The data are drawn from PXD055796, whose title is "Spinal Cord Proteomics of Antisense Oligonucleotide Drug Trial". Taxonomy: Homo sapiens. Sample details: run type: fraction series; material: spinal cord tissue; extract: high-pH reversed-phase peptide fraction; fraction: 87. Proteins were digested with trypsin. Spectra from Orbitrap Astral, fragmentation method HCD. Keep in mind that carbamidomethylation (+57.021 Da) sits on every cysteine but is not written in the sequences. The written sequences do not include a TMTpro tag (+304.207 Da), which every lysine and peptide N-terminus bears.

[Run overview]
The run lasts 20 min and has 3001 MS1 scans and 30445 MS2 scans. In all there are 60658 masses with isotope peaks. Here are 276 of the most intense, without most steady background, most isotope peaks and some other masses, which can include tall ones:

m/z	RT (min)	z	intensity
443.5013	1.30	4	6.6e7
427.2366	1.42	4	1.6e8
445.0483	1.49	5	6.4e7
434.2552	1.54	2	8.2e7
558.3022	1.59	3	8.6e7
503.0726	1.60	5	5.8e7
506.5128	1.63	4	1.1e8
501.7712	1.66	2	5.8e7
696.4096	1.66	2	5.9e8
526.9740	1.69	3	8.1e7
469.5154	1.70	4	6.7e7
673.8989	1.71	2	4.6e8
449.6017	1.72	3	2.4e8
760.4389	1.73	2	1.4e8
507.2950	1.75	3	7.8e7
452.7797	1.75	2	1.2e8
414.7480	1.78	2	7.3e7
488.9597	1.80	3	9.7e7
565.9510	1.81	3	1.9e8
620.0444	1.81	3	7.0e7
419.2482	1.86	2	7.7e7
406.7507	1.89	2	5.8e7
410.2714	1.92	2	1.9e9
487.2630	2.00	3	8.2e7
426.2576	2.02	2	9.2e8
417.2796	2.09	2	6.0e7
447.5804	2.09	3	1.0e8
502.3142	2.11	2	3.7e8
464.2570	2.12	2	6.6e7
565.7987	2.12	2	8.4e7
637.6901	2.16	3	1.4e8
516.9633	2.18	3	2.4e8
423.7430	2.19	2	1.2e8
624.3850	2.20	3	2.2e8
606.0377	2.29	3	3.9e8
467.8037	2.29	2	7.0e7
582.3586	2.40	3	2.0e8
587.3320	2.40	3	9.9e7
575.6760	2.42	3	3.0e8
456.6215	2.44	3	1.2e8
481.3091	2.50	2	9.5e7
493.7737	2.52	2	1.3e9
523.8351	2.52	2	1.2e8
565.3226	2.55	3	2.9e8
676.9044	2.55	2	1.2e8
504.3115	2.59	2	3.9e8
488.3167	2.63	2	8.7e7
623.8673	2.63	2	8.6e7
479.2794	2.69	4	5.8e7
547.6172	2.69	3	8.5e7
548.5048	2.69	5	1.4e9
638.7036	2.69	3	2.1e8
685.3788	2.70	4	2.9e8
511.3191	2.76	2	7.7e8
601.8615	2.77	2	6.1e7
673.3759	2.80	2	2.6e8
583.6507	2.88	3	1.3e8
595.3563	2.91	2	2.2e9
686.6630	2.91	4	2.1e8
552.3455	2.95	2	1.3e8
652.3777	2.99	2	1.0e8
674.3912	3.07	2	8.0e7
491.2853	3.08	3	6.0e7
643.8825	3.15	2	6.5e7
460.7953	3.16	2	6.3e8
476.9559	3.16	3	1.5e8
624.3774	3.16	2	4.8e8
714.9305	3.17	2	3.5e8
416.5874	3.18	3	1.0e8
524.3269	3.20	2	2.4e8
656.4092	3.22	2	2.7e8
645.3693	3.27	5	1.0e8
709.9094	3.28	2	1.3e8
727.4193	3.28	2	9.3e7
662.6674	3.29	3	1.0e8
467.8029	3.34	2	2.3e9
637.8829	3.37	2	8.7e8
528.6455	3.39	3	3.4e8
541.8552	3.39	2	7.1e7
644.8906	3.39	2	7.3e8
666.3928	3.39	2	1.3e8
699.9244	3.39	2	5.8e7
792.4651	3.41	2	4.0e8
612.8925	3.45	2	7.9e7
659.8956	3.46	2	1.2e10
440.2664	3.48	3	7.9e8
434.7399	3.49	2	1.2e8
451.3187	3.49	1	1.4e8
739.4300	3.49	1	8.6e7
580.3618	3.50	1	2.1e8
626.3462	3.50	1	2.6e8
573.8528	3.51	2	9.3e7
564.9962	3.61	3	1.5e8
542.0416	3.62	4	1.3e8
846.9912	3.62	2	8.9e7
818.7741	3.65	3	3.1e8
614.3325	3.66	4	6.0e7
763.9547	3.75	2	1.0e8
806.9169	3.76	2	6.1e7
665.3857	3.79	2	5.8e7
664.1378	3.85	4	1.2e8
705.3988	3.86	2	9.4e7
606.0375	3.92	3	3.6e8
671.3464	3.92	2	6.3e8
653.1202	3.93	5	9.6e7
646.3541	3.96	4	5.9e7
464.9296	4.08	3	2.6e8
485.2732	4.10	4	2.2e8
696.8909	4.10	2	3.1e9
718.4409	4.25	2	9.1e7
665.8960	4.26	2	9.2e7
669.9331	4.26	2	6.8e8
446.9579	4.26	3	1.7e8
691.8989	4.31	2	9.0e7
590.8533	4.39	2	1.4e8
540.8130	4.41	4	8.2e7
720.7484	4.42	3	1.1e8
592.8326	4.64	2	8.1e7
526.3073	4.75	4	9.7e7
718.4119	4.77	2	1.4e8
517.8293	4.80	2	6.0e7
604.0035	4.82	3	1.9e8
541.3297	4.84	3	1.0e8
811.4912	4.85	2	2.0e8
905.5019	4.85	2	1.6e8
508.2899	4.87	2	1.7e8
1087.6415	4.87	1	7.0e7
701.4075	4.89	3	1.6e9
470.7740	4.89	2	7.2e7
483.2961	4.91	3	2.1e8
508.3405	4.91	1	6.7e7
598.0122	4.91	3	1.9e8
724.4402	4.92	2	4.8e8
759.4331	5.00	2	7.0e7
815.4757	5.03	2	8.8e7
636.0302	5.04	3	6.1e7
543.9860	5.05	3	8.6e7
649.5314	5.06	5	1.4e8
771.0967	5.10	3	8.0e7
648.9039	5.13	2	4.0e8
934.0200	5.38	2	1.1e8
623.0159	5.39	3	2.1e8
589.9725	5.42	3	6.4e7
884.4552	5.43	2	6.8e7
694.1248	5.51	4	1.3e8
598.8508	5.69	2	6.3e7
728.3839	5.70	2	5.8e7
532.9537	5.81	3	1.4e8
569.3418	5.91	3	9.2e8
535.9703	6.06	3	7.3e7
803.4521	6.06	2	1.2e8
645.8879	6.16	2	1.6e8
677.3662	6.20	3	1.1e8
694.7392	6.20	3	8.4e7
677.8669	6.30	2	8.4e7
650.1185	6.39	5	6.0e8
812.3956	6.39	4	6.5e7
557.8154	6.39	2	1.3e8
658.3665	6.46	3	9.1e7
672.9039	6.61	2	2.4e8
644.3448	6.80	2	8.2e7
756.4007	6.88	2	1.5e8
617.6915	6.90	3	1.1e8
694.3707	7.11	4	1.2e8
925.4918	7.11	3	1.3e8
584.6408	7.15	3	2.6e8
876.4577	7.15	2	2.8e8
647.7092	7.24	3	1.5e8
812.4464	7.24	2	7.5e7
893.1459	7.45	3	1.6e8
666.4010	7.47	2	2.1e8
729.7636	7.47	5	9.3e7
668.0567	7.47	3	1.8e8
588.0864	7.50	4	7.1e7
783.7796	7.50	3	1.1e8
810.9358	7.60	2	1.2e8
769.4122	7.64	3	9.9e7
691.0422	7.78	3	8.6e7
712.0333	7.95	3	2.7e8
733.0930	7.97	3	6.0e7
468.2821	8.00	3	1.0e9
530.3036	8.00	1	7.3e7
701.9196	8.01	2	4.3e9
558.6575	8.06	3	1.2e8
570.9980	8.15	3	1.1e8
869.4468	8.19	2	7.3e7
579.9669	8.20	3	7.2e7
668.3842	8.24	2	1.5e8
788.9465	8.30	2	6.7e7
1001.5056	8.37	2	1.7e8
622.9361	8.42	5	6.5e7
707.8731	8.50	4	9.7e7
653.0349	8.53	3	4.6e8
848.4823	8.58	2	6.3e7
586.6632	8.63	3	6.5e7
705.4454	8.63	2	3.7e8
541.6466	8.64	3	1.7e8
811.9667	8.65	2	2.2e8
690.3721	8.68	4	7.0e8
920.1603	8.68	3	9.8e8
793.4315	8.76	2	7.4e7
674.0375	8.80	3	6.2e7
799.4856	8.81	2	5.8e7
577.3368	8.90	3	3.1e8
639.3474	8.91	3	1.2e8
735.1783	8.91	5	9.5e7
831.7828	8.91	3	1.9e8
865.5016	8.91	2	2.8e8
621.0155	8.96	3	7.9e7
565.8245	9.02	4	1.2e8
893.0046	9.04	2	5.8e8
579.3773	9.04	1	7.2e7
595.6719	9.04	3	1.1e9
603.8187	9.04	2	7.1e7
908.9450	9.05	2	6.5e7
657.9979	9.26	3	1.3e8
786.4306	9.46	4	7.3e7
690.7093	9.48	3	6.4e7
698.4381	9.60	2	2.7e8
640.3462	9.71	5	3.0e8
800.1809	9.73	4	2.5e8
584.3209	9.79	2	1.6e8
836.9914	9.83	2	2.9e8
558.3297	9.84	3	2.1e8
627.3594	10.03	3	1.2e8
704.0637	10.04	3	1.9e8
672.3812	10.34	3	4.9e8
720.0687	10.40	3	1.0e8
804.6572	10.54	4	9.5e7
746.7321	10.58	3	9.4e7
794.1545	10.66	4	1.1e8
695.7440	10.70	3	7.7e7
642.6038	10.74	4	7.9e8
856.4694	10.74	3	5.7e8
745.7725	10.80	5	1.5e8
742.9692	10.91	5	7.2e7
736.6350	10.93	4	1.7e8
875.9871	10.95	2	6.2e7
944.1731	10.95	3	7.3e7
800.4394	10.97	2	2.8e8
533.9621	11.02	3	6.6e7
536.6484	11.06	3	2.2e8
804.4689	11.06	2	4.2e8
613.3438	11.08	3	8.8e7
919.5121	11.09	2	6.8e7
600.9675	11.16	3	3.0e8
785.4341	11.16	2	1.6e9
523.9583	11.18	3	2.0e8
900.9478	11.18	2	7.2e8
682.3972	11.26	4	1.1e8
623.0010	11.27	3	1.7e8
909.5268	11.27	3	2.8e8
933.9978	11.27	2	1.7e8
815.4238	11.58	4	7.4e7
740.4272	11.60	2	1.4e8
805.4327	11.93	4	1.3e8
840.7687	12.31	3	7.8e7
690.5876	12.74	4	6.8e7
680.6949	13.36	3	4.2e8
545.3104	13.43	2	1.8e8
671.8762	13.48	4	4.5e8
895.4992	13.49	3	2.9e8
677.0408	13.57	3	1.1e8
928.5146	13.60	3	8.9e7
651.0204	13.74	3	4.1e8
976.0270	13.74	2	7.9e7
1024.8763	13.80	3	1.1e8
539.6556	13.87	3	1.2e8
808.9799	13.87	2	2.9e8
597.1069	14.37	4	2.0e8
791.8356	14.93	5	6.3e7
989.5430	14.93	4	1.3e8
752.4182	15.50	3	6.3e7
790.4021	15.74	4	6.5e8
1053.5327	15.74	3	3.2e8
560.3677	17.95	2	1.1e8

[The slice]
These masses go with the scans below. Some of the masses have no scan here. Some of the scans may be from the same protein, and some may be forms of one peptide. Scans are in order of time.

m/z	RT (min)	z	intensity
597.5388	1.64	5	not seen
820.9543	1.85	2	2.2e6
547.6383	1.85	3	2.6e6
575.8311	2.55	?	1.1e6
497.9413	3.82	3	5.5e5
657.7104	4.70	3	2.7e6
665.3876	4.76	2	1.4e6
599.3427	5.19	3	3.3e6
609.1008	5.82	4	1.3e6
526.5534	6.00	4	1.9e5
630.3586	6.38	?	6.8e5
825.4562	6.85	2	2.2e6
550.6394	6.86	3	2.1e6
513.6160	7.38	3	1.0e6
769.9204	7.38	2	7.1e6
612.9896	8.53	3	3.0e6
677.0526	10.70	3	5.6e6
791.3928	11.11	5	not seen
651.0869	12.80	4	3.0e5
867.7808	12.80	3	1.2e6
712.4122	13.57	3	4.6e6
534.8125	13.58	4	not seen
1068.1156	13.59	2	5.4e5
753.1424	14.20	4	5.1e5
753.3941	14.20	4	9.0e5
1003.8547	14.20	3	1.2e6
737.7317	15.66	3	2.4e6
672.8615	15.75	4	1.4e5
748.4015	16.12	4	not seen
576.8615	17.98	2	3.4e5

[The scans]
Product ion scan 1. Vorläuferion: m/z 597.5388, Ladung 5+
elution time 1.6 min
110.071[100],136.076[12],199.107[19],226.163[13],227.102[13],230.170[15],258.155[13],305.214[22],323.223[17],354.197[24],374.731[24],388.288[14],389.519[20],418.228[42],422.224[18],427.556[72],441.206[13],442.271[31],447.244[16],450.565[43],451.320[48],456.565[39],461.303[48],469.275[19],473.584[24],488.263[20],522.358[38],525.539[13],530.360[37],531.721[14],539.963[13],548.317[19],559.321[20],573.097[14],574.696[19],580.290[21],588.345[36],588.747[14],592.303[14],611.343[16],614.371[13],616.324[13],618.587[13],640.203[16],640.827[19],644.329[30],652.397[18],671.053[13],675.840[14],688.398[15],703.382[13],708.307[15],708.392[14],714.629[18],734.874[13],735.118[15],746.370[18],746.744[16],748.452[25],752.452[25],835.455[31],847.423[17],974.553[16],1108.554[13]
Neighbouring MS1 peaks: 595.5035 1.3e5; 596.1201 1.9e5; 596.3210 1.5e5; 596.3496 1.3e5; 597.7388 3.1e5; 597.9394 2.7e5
Proposed sequence: HHQQPPHNSLPKPEPEAK, 0.99
Source protein: Pleckstrin homology domain-containing family A member 6 (PLEKHA6, Q9Y2H5)
Labelled peaks:
110.071  H immonium
226.163  y1++
305.214  intact tag
354.197  b3++
374.731  y4++
418.228  b4++
427.556  b8+++
442.271  b1
451.320  y1
456.565  b9+++
522.358  y2
640.827  b8++
675.840  b9-NH3++
748.452  y4
752.452  y8++
835.455  b4
974.553  y6

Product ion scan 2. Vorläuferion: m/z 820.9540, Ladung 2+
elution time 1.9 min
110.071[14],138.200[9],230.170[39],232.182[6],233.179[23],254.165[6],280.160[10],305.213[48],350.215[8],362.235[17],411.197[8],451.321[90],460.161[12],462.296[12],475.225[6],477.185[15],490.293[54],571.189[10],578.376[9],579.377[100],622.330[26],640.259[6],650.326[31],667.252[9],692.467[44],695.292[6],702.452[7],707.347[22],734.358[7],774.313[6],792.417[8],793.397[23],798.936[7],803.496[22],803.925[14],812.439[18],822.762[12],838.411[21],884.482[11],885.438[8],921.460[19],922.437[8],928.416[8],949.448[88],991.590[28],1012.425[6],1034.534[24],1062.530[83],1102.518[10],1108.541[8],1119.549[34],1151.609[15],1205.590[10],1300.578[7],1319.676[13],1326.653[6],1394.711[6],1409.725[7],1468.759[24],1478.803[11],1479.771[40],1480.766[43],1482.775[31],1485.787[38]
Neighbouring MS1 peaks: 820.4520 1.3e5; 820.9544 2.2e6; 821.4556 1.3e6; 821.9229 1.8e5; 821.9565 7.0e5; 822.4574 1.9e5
Proposed sequence: GQCGNQIGAK, 0.99
Source protein: Tubulin beta-2A chain (TUBB2A, Q13885) (or a close relative)
Labelled peaks:
305.213  intact tag
362.235  b1
451.321  y1
460.161  int(QCGN)
462.296  a2
490.293  b2
579.377  y3
622.330  a3
650.326  b3
692.467  y4
707.347  b4
803.496  y5-NH3
812.439  precursor-NH3++
949.448  b6
991.590  y7
1034.534  a7
1062.530  b7
1102.518  b8-NH3
1119.549  b8
1151.609  y8

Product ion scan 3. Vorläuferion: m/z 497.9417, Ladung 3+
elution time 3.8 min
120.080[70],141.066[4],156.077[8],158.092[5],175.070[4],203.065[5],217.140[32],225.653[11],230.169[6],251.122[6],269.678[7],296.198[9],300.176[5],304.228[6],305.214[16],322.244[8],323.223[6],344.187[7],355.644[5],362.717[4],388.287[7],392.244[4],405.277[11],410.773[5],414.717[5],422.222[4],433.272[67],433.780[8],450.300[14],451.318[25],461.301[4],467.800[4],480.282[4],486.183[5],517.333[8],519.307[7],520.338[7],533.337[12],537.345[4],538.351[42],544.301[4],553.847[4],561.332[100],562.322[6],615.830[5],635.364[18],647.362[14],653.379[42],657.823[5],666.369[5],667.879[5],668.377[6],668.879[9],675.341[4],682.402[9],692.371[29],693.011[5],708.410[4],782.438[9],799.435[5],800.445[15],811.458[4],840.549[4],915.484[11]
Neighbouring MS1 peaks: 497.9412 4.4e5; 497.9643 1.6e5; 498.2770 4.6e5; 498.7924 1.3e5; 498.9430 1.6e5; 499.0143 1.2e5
Proposed sequence: QQMFDSK, 0.99
Source protein: Tubulin beta-2A chain (TUBB2A, Q13885) (or a close relative)
Labelled peaks:
120.080  F immonium
175.070  int(DS-CO)
203.065  int(DS)
269.678  y2++
305.214  intact tag
405.277  a1
433.272  b1
451.318  y1
520.338  y2-H2O
533.337  a2
538.351  y2
544.301  b2-NH3
561.332  b2
635.364  y3-H2O
653.379  y3
675.341  b3-NH3
692.371  b3
782.438  y4-H2O
800.445  y4

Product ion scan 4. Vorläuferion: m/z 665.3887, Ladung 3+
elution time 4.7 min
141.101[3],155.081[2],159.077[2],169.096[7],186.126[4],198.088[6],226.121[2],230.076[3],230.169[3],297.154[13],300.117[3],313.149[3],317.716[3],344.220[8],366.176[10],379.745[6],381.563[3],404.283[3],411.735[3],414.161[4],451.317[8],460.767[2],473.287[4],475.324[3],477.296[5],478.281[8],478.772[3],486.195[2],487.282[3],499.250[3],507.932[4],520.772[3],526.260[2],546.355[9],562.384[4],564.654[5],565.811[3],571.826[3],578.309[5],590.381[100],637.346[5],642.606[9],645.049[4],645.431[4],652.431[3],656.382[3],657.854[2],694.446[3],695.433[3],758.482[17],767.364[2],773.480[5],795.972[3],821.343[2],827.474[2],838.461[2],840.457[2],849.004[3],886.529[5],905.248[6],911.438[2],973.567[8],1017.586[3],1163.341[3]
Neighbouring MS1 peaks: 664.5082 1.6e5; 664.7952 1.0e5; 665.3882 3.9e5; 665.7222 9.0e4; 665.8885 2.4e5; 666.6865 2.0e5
Proposed sequence: VAAVQPSDN[Deamidated]ISRK, 0.50
Source protein: Pleckstrin homology domain-containing family A member 6 (PLEKHA6, Q9Y2H5), if the peptide is right
Labelled peaks:
404.283  b1
451.317  y1
475.324  b2
546.355  b3
645.431  b4
694.446  y3
773.480  b5

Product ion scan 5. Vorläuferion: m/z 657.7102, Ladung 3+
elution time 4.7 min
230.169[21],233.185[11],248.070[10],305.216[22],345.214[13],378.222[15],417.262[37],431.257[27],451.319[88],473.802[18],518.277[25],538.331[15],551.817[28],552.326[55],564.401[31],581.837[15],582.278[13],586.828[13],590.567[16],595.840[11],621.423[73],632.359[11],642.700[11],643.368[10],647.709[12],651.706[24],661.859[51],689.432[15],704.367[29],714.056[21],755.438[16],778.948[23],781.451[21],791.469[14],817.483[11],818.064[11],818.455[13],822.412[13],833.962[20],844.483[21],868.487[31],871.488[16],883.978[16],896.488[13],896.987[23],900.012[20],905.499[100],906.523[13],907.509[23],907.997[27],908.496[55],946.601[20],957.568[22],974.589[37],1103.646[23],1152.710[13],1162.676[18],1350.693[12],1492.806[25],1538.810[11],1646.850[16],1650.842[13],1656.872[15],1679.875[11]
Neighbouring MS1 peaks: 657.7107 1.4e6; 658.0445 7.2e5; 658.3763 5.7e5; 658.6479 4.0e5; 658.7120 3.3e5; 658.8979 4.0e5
Proposed sequence: RVETALESCGLK, 0.99
Source protein: 1-phosphatidylinositol 4,5-bisphosphate phosphodiesterase beta-3 (PLCB3, Q01970)
Labelled peaks:
345.214  b3++
431.257  b5++
451.319  y1
552.326  b7++
564.401  y2
586.828  b8-H2O++
595.840  b8++
621.423  y3
651.706  precursor-H2O+++
689.432  b3
704.367  b10++
781.451  y4
844.483  b5-NH3
868.487  y5
946.601  a6
957.568  b6-NH3
974.589  b6
1103.646  b7
1350.693  b9
1492.806  y11-H2O

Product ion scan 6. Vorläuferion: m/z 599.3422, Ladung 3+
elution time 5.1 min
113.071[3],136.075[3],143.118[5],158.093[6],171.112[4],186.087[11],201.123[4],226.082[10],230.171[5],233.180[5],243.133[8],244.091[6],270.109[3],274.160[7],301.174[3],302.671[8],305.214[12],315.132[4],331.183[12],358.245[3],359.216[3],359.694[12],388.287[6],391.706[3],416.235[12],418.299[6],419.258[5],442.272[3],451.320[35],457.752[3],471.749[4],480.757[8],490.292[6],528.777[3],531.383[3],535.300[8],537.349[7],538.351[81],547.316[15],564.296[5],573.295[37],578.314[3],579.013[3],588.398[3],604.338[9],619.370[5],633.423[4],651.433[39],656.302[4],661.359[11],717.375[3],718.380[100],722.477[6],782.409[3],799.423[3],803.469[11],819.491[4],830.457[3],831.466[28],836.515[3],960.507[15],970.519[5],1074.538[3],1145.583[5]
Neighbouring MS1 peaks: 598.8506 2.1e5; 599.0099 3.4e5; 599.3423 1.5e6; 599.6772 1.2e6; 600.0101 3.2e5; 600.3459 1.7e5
Proposed sequence: NAGGGGLENALSK, 0.99
Source protein: Immunity-related GTPase family Q protein (IRGQ, Q8WZA9)
Labelled peaks:
143.118  int(GL-CO)
158.093  int(NA-CO)
171.112  int(GL)
186.087  int(NA)
201.123  int(LS)
226.082  int(EN-H2O)
243.133  int(LE)
244.091  int(EN)
305.214  intact tag
315.132  int(ENA)
419.258  b1
451.320  y1
490.292  b2
538.351  y2
547.316  b3
604.338  b4
633.423  y3-H2O
651.433  y3
661.359  b5
718.380  b6
722.477  y4
803.469  a7
819.491  y5-NH3
831.466  b7
836.515  y5
960.507  b8
1145.583  b10

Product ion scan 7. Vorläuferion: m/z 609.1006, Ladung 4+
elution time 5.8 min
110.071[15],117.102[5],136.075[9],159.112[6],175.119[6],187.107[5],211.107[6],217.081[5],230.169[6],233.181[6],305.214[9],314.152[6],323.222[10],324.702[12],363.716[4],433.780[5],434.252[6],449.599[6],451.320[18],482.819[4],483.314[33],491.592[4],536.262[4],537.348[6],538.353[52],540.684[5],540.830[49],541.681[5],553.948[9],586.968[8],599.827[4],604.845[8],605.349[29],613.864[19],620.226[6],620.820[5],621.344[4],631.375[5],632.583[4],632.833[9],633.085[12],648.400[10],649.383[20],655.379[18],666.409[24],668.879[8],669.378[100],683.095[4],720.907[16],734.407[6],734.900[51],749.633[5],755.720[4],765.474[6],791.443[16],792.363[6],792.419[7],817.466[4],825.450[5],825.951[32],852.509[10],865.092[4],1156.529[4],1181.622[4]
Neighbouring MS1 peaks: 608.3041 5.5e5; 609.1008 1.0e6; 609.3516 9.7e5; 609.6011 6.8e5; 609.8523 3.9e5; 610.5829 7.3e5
Proposed sequence: KEVDEQMLSVQSK, 0.99
Source protein: Tubulin beta-4A chain (TUBB4A, P04350)
Labelled peaks:
159.112  int(SV-CO)
187.107  int(SV)
305.214  intact tag
324.702  y3-H2O++
433.780  b2++
451.320  y1
483.314  b3++
538.353  y2
540.830  b4++
604.845  precursor-NH3++++
605.349  b5++
648.400  y3-H2O
649.383  y3-NH3
666.409  y3
669.378  b6++
734.900  b7++
765.474  y4
791.443  b8++
825.951  b9-H2O++
852.509  y5

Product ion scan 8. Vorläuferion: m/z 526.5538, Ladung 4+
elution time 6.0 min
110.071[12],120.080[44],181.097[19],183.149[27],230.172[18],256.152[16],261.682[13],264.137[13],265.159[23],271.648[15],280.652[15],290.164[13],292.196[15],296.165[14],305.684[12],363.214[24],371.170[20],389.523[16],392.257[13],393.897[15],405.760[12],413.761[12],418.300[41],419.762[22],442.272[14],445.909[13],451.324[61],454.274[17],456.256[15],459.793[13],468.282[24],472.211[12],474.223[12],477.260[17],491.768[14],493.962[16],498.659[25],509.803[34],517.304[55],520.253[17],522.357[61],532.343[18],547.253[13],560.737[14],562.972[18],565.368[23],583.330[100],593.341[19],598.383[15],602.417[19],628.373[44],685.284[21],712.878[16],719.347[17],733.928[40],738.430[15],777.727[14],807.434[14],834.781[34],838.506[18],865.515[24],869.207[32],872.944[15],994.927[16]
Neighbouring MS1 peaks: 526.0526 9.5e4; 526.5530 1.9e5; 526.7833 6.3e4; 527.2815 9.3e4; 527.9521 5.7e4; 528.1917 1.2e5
Proposed sequence: HSVPLPTELSSEAK, 0.99
Source protein: MICOS complex subunit MIC27 (APOOL, Q6UXV4)
Labelled peaks:
110.071  H immonium
256.152  b2-H2O++
261.682  y2++
265.159  b2++
305.684  b3-H2O++
363.214  b4++
419.762  b5++
442.272  b1
451.324  y1
468.282  b6++
509.803  b7-H2O++
522.357  y2
583.330  b8++
628.373  b3
738.430  y4
838.506  b5

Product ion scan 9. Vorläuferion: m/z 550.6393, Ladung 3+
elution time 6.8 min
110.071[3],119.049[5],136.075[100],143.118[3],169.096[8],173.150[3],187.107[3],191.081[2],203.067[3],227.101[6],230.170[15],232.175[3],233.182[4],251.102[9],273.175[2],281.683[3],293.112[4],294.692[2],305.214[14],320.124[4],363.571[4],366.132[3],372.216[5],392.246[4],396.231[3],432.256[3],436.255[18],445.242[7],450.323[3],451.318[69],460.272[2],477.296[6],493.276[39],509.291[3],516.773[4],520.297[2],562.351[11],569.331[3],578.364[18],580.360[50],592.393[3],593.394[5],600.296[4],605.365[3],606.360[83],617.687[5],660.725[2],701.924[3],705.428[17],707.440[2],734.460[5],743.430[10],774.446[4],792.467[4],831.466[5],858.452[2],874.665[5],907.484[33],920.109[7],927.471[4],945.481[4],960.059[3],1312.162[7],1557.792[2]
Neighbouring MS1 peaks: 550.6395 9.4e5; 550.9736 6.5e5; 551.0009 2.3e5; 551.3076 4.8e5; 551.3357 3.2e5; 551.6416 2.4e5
Proposed sequence: MGIVSDYEK, 0.99
Source protein: Ubiquitin-like modifier-activating enzyme 5 (UBA5, Q9GZZ9)
Labelled peaks:
136.075  Y immonium
169.096  int(VS-H2O)
187.107  int(VS)
203.067  int(SD)
281.683  y2-H2O++
293.112  int(YE)
305.214  intact tag
366.132  int(SDY)
372.216  y3++
436.255  b1
451.318  y1
493.276  b2
562.351  y2-H2O
578.364  a3
580.360  y2
606.360  b3
705.428  b4
743.430  y3
774.446  b5-H2O
792.467  b5
858.452  y4
907.484  b6
927.471  y5-H2O
945.481  y5

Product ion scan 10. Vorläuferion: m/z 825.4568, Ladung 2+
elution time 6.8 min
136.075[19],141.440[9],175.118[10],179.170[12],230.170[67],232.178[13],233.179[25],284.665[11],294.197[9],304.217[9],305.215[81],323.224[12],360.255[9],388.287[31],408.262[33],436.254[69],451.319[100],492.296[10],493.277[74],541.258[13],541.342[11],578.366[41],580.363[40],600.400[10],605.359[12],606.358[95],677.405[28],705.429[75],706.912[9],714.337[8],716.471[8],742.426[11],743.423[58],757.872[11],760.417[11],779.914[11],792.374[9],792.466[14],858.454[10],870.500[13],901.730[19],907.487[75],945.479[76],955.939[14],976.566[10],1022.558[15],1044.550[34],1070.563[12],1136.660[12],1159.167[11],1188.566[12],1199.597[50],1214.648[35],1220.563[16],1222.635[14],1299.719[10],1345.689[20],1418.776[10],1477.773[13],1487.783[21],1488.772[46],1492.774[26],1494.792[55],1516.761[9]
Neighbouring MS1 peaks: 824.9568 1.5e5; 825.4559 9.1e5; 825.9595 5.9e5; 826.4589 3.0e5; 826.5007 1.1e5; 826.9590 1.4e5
Same neutral mass as scan 9, at another charge and at about the same time. Recurring here: that scan's b4, b5, b6, y1, y2, y3, y4 and y5.
Proposed sequence: MGIVSDYEK, 0.99
Source protein: Ubiquitin-like modifier-activating enzyme 5 (UBA5, Q9GZZ9)
Labelled peaks:
136.075  Y immonium
305.215  intact tag
408.262  a1
436.254  b1
451.319  y1
493.277  b2
578.366  a3
580.363  y2
606.358  b3
705.429  b4
743.423  y3
792.466  b5
858.454  y4
907.487  b6
945.479  y5
1044.550  y6
1070.563  b7
1199.597  b8
1214.648  y8

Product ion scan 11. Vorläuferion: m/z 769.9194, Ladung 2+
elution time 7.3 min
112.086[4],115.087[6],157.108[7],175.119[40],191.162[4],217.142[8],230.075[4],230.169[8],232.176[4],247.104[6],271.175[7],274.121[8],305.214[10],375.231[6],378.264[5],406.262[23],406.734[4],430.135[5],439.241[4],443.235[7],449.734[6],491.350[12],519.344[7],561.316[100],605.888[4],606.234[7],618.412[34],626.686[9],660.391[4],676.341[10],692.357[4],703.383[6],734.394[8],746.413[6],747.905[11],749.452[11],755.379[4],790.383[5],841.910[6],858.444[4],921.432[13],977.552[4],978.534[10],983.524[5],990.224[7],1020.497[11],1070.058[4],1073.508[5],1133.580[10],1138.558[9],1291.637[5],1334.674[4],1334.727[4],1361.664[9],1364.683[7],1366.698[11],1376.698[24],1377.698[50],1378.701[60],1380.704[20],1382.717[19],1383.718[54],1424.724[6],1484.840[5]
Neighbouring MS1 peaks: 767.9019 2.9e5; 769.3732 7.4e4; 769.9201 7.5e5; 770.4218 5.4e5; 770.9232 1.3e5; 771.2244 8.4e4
Proposed sequence: TIVMNDCIIR, 0.99
Source protein: Dynactin subunit 5 (DCTN5, Q9BTE1)
Labelled peaks:
112.086  R-NH3 immonium
157.108  y1-H2O
175.119  y1
271.175  y2-NH3
305.214  intact tag
378.264  a1
406.262  b1
491.350  a2
519.344  b2
561.316  y4
618.412  b3
676.341  y5
749.452  b4
790.383  y6
921.432  y7
978.534  b6
1020.497  y8
1133.580  y9
1138.558  b7

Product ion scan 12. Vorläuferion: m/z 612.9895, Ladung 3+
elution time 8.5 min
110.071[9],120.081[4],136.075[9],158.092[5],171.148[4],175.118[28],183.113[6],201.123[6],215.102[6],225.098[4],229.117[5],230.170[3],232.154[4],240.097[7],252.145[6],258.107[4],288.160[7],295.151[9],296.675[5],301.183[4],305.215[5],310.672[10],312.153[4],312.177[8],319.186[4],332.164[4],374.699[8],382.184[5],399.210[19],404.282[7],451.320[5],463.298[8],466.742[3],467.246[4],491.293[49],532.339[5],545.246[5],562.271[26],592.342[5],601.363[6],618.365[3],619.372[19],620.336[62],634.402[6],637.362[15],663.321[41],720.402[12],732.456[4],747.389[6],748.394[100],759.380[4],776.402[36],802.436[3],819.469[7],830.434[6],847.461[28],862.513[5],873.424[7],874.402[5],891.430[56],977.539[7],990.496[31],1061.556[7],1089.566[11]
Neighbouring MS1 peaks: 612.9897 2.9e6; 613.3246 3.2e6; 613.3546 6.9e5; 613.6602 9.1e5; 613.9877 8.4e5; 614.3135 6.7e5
Proposed sequence: WEQVVDLTYSHR, 0.99
Source protein: E3 ubiquitin-protein ligase HECTD3 (HECTD3, Q5T447)
Labelled peaks:
110.071  H immonium
136.075  Y immonium
158.092  y1-NH3
175.118  y1
201.123  int(DL-CO)
215.102  int(VD)
225.098  int(SH)
229.117  int(DL)
240.097  int(EQ-H2O)
258.107  int(EQ)
295.151  y2-NH3
305.215  intact tag
312.177  y2
332.164  y5++
382.184  y3-NH3
399.210  y3
463.298  a1
491.293  b1
545.246  y4-NH3
562.271  y4
592.342  a2
620.336  b2
663.321  y5
720.402  a3
748.394  b3
759.380  y6-NH3
776.402  y6
819.469  a4
830.434  b4-NH3
847.461  b4
873.424  y7-H2O
874.402  y7-NH3
891.430  y7
990.496  y8
1061.556  b6
1089.566  y9

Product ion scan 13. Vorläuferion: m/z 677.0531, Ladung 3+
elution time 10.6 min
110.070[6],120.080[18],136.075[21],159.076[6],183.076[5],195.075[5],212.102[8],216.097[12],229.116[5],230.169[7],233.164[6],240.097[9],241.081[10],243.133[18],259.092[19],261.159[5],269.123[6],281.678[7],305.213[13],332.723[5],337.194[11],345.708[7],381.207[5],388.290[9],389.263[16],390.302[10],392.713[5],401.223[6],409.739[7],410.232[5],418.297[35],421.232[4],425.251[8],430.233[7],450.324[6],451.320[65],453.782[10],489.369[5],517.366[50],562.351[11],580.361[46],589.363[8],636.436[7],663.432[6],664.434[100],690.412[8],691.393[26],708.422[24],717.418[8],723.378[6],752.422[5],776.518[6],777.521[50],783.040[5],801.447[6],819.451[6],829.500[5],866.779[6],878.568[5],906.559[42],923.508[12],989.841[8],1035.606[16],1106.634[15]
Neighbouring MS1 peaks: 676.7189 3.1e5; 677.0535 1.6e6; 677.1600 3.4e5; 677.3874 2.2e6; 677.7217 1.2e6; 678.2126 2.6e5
Proposed sequence: IVFLEEASQQEK, 0.99
Source protein: Guanine deaminase (GDA, Q9Y2T3)
Labelled peaks:
120.080  F immonium
159.076  int(AS)
216.097  int(SQ)
233.164  int(FL-CO)
241.081  int(EE-H2O)
243.133  int(LE)
259.092  int(EE)
261.159  int(FL)
281.678  y2-H2O++
305.213  intact tag
345.708  y3-H2O++
390.302  a1
409.739  y4-H2O++
410.232  y4-NH3++
418.297  b1
451.320  y1
489.369  a2
517.366  b2
562.351  y2-H2O
580.361  y2
636.436  a3
664.434  b3
690.412  y3-H2O
691.393  y3-NH3
708.422  y3
777.521  b4
819.451  y4-NH3
878.568  a5
906.559  b5
923.508  y5
1035.606  b6
1106.634  b7

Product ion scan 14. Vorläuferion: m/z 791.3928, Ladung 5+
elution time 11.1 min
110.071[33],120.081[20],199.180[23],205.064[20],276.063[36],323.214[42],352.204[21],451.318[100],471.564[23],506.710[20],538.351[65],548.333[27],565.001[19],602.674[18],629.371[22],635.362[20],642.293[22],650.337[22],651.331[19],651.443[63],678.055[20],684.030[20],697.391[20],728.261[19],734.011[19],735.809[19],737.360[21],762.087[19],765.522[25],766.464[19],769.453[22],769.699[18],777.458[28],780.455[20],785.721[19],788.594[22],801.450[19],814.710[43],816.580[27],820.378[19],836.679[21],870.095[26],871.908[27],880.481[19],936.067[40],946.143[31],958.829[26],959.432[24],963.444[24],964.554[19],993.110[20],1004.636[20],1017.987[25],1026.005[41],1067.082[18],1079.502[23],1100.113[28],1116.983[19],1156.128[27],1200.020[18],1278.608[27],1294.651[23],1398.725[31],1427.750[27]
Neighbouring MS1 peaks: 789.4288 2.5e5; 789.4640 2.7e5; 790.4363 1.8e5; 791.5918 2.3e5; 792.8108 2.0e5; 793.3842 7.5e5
Proposed sequence: ESESCDCLQGFQLTHSLGGGTGSGM[Oxidation]GTLLISK via the M+1 peak, 0.60
Source protein: Tubulin beta-2A chain (TUBB2A, Q13885) (or a close relative), if the peptide is right
Labelled peaks:
110.071  H immonium
120.081  F immonium
451.318  y1
538.351  y2
650.337  b3
651.443  y3
737.360  b4

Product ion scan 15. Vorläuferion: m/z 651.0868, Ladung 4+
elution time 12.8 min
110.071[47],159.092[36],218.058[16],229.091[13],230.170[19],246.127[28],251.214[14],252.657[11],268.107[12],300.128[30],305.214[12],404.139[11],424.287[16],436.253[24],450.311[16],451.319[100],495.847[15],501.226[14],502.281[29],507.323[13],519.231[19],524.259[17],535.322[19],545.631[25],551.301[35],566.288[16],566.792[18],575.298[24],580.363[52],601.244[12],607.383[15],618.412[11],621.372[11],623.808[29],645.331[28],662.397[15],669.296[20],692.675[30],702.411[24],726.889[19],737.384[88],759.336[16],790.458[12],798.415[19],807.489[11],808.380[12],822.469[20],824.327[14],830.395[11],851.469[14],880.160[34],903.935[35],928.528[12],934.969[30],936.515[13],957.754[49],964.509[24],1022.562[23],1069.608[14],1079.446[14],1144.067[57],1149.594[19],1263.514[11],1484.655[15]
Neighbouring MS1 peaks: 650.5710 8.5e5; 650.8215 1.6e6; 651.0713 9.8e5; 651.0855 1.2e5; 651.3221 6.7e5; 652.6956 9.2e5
Proposed sequence: MVSDINNAWGCLEQVEK, 0.99
Source protein: Alpha-actinin-1 (ACTN1, P12814)
Labelled peaks:
159.092  W immonium
300.128  int(NNA)
305.214  intact tag
404.139  int(WGC)
436.253  b1
451.319  y1
507.323  a2
535.322  b2
580.363  y2
662.397  y3-NH3
726.889  y9++
737.384  b4
790.458  y4-NH3
807.489  y4
936.515  y5
964.509  b6
1149.594  b8

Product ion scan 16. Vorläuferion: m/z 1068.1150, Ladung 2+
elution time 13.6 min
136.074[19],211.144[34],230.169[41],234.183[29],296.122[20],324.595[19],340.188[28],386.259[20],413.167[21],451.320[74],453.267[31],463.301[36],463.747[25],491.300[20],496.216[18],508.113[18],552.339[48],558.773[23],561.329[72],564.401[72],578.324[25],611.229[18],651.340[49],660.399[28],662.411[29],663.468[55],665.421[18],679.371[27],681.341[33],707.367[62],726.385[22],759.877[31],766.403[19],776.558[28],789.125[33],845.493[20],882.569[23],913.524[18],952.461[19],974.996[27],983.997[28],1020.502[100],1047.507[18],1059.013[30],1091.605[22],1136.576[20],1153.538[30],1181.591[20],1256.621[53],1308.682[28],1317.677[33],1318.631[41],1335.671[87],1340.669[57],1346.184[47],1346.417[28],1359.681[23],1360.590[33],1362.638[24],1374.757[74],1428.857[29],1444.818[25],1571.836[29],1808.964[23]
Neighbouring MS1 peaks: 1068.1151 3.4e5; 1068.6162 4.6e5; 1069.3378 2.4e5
Proposed sequence: WSEPSEPLELVIK, 0.99
Source protein: Immunoglobulin superfamily member 1 (IGSF1, Q8N6C5)
Labelled peaks:
340.188  int(EPL)
451.320  y1
463.301  a1
491.300  b1
552.339  int(PLELV)
564.401  y2
578.324  b2
663.468  y3
665.421  int(PLELVI)
679.371  a3
707.367  b3
776.558  y4
1020.502  b6
1359.681  b9
1428.857  y10
1571.836  b11

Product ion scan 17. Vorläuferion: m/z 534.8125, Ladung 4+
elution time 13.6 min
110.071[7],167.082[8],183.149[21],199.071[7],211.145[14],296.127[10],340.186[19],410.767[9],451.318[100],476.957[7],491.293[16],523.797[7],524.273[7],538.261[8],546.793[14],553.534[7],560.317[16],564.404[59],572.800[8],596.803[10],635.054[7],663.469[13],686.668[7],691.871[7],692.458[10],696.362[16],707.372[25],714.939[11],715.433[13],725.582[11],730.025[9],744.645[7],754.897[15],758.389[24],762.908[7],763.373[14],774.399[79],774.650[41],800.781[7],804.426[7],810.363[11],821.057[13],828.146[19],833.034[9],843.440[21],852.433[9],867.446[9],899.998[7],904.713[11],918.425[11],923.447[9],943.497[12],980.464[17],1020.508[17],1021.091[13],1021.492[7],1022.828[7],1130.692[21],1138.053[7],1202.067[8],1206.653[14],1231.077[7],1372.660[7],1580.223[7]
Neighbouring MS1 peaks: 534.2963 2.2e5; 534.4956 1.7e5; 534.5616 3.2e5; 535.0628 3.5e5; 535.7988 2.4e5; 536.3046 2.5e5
Proposed sequence: WSEPSEPLELVIK via the M+1 peak, 0.99
Source protein: Immunoglobulin superfamily member 1 (IGSF1, Q8N6C5)
Labelled peaks:
340.186  int(EPL)
451.318  y1
491.293  b1
524.273  int(PSEPL)
560.317  b2-H2O
564.404  y2
663.469  y3
707.372  b3
714.939  y10++
804.426  b4
1020.508  b6

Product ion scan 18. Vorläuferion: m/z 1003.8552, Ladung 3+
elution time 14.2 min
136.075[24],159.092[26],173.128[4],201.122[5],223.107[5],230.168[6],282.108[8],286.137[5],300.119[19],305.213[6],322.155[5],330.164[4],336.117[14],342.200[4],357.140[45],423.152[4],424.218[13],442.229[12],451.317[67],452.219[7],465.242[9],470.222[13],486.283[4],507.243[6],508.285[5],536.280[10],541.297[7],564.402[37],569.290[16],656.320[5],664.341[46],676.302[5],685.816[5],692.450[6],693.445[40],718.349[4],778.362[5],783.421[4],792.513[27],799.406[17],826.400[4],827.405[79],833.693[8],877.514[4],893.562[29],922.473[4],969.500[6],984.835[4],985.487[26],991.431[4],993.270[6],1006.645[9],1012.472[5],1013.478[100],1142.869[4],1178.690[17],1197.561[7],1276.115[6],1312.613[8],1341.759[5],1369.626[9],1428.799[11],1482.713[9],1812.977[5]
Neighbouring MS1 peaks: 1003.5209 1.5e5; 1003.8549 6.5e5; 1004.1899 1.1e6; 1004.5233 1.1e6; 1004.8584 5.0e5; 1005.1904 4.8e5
Proposed sequence: CAQYWPSDGLVSYGDITVELK, 0.99
Source protein: Receptor-type tyrosine-protein phosphatase alpha (PTPRA, P18433)
Labelled peaks:
136.075  Y immonium
159.092  W immonium
173.128  int(TV-CO)
201.122  int(TV)
282.108  int(PSD-H2O)
286.137  int(DGL)
300.119  int(PSD)
305.213  intact tag
330.164  int(DIT)
336.117  int(YGD)
342.200  int(VEL)
357.140  int(PSDG)
423.152  int(SYGD)
451.317  y1
465.242  b1
470.222  int(PSDGL)
508.285  a2
536.280  b2
564.402  y2
569.290  int(PSDGLV)
664.341  b3
693.445  y3
792.513  y4
799.406  a4
827.405  b4
893.562  y5
985.487  a5
1006.645  y6
1013.478  b5
1178.690  y8
1197.561  b7
1312.613  b8
1341.759  y9
1369.626  b9
1428.799  y10
1482.713  b10
1812.977  y14

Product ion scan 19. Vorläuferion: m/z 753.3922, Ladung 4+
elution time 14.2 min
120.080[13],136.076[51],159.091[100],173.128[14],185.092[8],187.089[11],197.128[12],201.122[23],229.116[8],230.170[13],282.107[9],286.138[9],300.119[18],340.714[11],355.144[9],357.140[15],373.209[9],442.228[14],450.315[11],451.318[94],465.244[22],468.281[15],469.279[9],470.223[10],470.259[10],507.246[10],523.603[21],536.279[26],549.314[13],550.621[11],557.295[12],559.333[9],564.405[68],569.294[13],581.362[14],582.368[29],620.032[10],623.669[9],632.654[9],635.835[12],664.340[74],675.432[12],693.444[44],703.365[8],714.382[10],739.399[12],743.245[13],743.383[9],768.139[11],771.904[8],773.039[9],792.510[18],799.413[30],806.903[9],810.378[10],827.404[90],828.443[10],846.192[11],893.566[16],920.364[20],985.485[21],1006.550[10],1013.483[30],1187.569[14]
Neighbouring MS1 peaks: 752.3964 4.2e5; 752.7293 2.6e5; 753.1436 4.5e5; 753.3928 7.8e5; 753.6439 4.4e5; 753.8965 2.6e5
Proposed sequence: CAQYWPSDGLVSYGDITVELK via the M+1 peak, 0.99
Source protein: Receptor-type tyrosine-protein phosphatase alpha (PTPRA, P18433)
Labelled peaks:
136.076  Y immonium
159.091  W immonium
173.128  int(TV-CO)
185.092  int(PS)
201.122  int(TV)
229.116  int(DI)
282.107  int(PSD-H2O)
286.138  int(DGL)
300.119  int(PSD)
357.140  int(PSDG)
451.318  y1
465.244  b1
470.223  int(PSDGL)
536.279  b2
564.405  y2
569.294  int(PSDGLV)
664.340  b3
675.432  y3-H2O
693.444  y3
792.510  y4
799.413  a4
810.378  b4-NH3
827.404  b4
893.566  y5
985.485  a5
1013.483  b5

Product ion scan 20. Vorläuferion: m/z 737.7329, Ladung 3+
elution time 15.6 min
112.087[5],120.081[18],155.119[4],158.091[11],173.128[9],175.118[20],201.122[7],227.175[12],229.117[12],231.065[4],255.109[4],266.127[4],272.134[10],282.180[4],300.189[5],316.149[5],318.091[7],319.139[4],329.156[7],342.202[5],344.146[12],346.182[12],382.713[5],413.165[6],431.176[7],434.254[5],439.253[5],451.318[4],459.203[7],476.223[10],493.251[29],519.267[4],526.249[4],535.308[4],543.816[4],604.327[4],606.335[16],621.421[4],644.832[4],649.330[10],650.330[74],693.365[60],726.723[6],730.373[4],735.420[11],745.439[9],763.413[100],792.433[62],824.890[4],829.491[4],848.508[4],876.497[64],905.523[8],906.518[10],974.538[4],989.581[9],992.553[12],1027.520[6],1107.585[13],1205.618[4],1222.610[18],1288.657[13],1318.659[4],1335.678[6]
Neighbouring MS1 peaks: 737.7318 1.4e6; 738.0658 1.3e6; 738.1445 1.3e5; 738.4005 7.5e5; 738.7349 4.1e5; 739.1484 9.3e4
Proposed sequence: ETDLLLDDSLVSIFGNR, 0.99
Source protein: Peroxiredoxin-5, mitochondrial (PRDX5, P30044)
Labelled peaks:
112.087  R-NH3 immonium
120.081  F immonium
158.091  y1-NH3
173.128  int(SL-CO)
175.118  y1
201.122  int(SL)
227.175  int(LL)
229.117  int(DL)
272.134  y2-NH3
282.180  int(SLV-H2O)
300.189  int(SLV)
316.149  int(DSL)
318.091  int(DDS)
319.139  int(FGN)
329.156  y3-NH3
342.202  int(DLL)
344.146  int(LDD)
346.182  y3
431.176  int(LDDS)
434.254  b1
476.223  y4-NH3
493.251  y4
535.308  b2
606.335  y5
650.330  b3
693.365  y6
735.420  a4
763.413  b4
792.433  y7
848.508  a5
876.497  b5
905.523  y8
974.538  y9-H2O
989.581  b6
992.553  y9
1107.585  y10
1222.610  y11
1288.657  b9-H2O
1318.659  y12-NH3
1335.678  y12

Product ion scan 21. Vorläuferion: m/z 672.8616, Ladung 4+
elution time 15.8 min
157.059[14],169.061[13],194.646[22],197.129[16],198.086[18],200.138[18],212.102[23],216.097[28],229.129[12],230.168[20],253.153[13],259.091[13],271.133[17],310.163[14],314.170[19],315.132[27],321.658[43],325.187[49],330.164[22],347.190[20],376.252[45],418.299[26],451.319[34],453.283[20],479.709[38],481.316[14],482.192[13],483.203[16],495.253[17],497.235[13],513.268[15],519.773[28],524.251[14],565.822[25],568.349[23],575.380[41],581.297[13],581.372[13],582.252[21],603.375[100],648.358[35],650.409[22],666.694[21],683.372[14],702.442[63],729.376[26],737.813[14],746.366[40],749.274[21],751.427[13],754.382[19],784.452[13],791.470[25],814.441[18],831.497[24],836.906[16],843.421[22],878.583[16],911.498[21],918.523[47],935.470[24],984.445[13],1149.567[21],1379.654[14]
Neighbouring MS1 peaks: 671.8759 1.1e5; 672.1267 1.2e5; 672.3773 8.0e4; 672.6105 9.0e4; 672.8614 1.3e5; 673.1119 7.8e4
Proposed sequence: ALNVEPDGTGLTCSLAPNIISQL via the M+1 peak, 0.90
Source protein: Peroxiredoxin-5, mitochondrial (PRDX5, P30044)
Labelled peaks:
198.086  int(GTG-H2O)
216.097  int(GTG)
325.187  int(PNI)
330.164  y3-NH3
347.190  y3
376.252  b1
575.380  a3
603.375  b3
702.442  b4
784.452  y7

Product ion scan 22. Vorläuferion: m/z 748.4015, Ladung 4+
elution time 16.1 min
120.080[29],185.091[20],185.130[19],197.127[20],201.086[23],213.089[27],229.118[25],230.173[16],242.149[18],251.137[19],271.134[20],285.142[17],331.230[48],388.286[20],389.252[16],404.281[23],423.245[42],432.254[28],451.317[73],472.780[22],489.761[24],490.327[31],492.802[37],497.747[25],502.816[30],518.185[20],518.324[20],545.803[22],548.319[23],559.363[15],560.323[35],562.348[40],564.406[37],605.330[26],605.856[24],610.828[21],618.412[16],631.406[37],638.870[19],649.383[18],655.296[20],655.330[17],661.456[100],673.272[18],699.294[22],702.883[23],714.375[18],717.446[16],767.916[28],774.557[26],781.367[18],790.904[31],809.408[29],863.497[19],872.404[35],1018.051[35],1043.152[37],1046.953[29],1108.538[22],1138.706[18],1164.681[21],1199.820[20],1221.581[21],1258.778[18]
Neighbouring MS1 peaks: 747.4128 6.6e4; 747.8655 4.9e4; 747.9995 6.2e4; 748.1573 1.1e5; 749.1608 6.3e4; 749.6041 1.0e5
Proposed sequence: VNLMTVEALEEGDYFEAIPLK via the M+1 peak, 0.75
Source protein: Calmin (CLMN, Q96JQ2), if the peptide is right
Labelled peaks:
120.080  F immonium
331.230  y3++
404.281  b1
451.317  y1
490.327  a2
518.324  b2
564.406  y2
631.406  b3
661.456  y3
863.497  b5

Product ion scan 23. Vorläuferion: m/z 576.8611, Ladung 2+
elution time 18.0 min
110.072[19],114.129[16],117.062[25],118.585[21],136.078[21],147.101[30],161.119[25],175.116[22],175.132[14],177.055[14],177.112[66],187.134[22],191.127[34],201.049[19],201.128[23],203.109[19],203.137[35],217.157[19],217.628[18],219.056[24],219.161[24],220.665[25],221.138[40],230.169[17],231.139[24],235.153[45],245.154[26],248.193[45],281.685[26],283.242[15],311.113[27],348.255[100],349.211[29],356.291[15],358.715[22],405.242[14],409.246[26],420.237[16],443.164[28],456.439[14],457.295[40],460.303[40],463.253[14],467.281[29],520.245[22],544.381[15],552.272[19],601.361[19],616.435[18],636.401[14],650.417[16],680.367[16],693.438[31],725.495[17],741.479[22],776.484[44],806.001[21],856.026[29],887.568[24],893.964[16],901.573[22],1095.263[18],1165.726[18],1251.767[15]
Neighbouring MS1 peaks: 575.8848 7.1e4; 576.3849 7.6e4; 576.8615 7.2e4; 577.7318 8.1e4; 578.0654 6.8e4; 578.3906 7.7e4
Proposed sequence: unidentified

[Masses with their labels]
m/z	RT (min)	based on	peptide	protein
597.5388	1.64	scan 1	HHQQPPHNSLPKPEPEAK	PLEKHA6
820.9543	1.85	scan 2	GQCGNQIGAK	TUBB2A (or a close relative)
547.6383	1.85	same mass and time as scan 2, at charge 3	GQCGNQIGAK	TUBB2A (or a close relative)
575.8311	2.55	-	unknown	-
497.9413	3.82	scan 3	QQMFDSK	TUBB2A (or a close relative)
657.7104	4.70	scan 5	RVETALESCGLK	PLCB3
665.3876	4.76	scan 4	VAAVQPSDN[Deamidated]ISRK (only a guess)	PLEKHA6, if the peptide is right
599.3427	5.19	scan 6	NAGGGGLENALSK	IRGQ
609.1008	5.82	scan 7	KEVDEQMLSVQSK	TUBB4A
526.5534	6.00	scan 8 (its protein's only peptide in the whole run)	HSVPLPTELSSEAK	APOOL (rests on one peptide)
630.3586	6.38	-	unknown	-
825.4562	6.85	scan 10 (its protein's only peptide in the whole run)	MGIVSDYEK	UBA5 (rests on one peptide)
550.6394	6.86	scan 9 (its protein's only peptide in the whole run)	MGIVSDYEK	UBA5 (rests on one peptide)
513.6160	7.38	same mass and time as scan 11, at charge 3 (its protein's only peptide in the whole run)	TIVMNDCIIR	DCTN5 (rests on one peptide)
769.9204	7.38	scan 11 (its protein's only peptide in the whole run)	TIVMNDCIIR	DCTN5 (rests on one peptide)
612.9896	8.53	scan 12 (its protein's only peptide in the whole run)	WEQVVDLTYSHR	HECTD3 (rests on one peptide)
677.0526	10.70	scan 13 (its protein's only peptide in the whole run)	IVFLEEASQQEK	GDA (rests on one peptide)
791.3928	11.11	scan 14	ESESCDCLQGFQLTHSLGGGTGSGM[Oxidation]GTLLISK via the M+1 peak (uncertain)	TUBB2A (or a close relative), if the peptide is right
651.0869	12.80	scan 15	MVSDINNAWGCLEQVEK	ACTN1
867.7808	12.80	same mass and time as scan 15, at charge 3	MVSDINNAWGCLEQVEK	ACTN1
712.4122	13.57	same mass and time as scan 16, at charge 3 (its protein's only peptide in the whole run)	WSEPSEPLELVIK	IGSF1 (rests on one peptide)
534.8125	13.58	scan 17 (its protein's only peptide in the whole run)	WSEPSEPLELVIK via the M+1 peak	IGSF1 (rests on one peptide)
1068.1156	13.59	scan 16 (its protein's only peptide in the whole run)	WSEPSEPLELVIK	IGSF1 (rests on one peptide)
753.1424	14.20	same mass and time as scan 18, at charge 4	CAQYWPSDGLVSYGDITVELK	PTPRA
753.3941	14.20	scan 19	CAQYWPSDGLVSYGDITVELK via the M+1 peak	PTPRA
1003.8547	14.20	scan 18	CAQYWPSDGLVSYGDITVELK	PTPRA
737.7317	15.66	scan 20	ETDLLLDDSLVSIFGNR	PRDX5
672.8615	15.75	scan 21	ALNVEPDGTGLTCSLAPNIISQL via the M+1 peak	PRDX5
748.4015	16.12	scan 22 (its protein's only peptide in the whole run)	VNLMTVEALEEGDYFEAIPLK via the M+1 peak (uncertain)	CLMN, if the peptide is right (rests on one peptide)
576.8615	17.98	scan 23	unknown	-

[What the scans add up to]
- Scans 2 and 3: 2 peptides of Tubulin beta-2A chain (TUBB2A, Q13885). These scans cover residues 10-19 and 291-297 of its 445 residues. Each could also come from a close relative. Scan 14 may belong here too.
- Scans 20 and 21: 2 peptides of Peroxiredoxin-5, mitochondrial (PRDX5, P30044). These scans cover residues 160-176 and 192-214 of its 214 residues.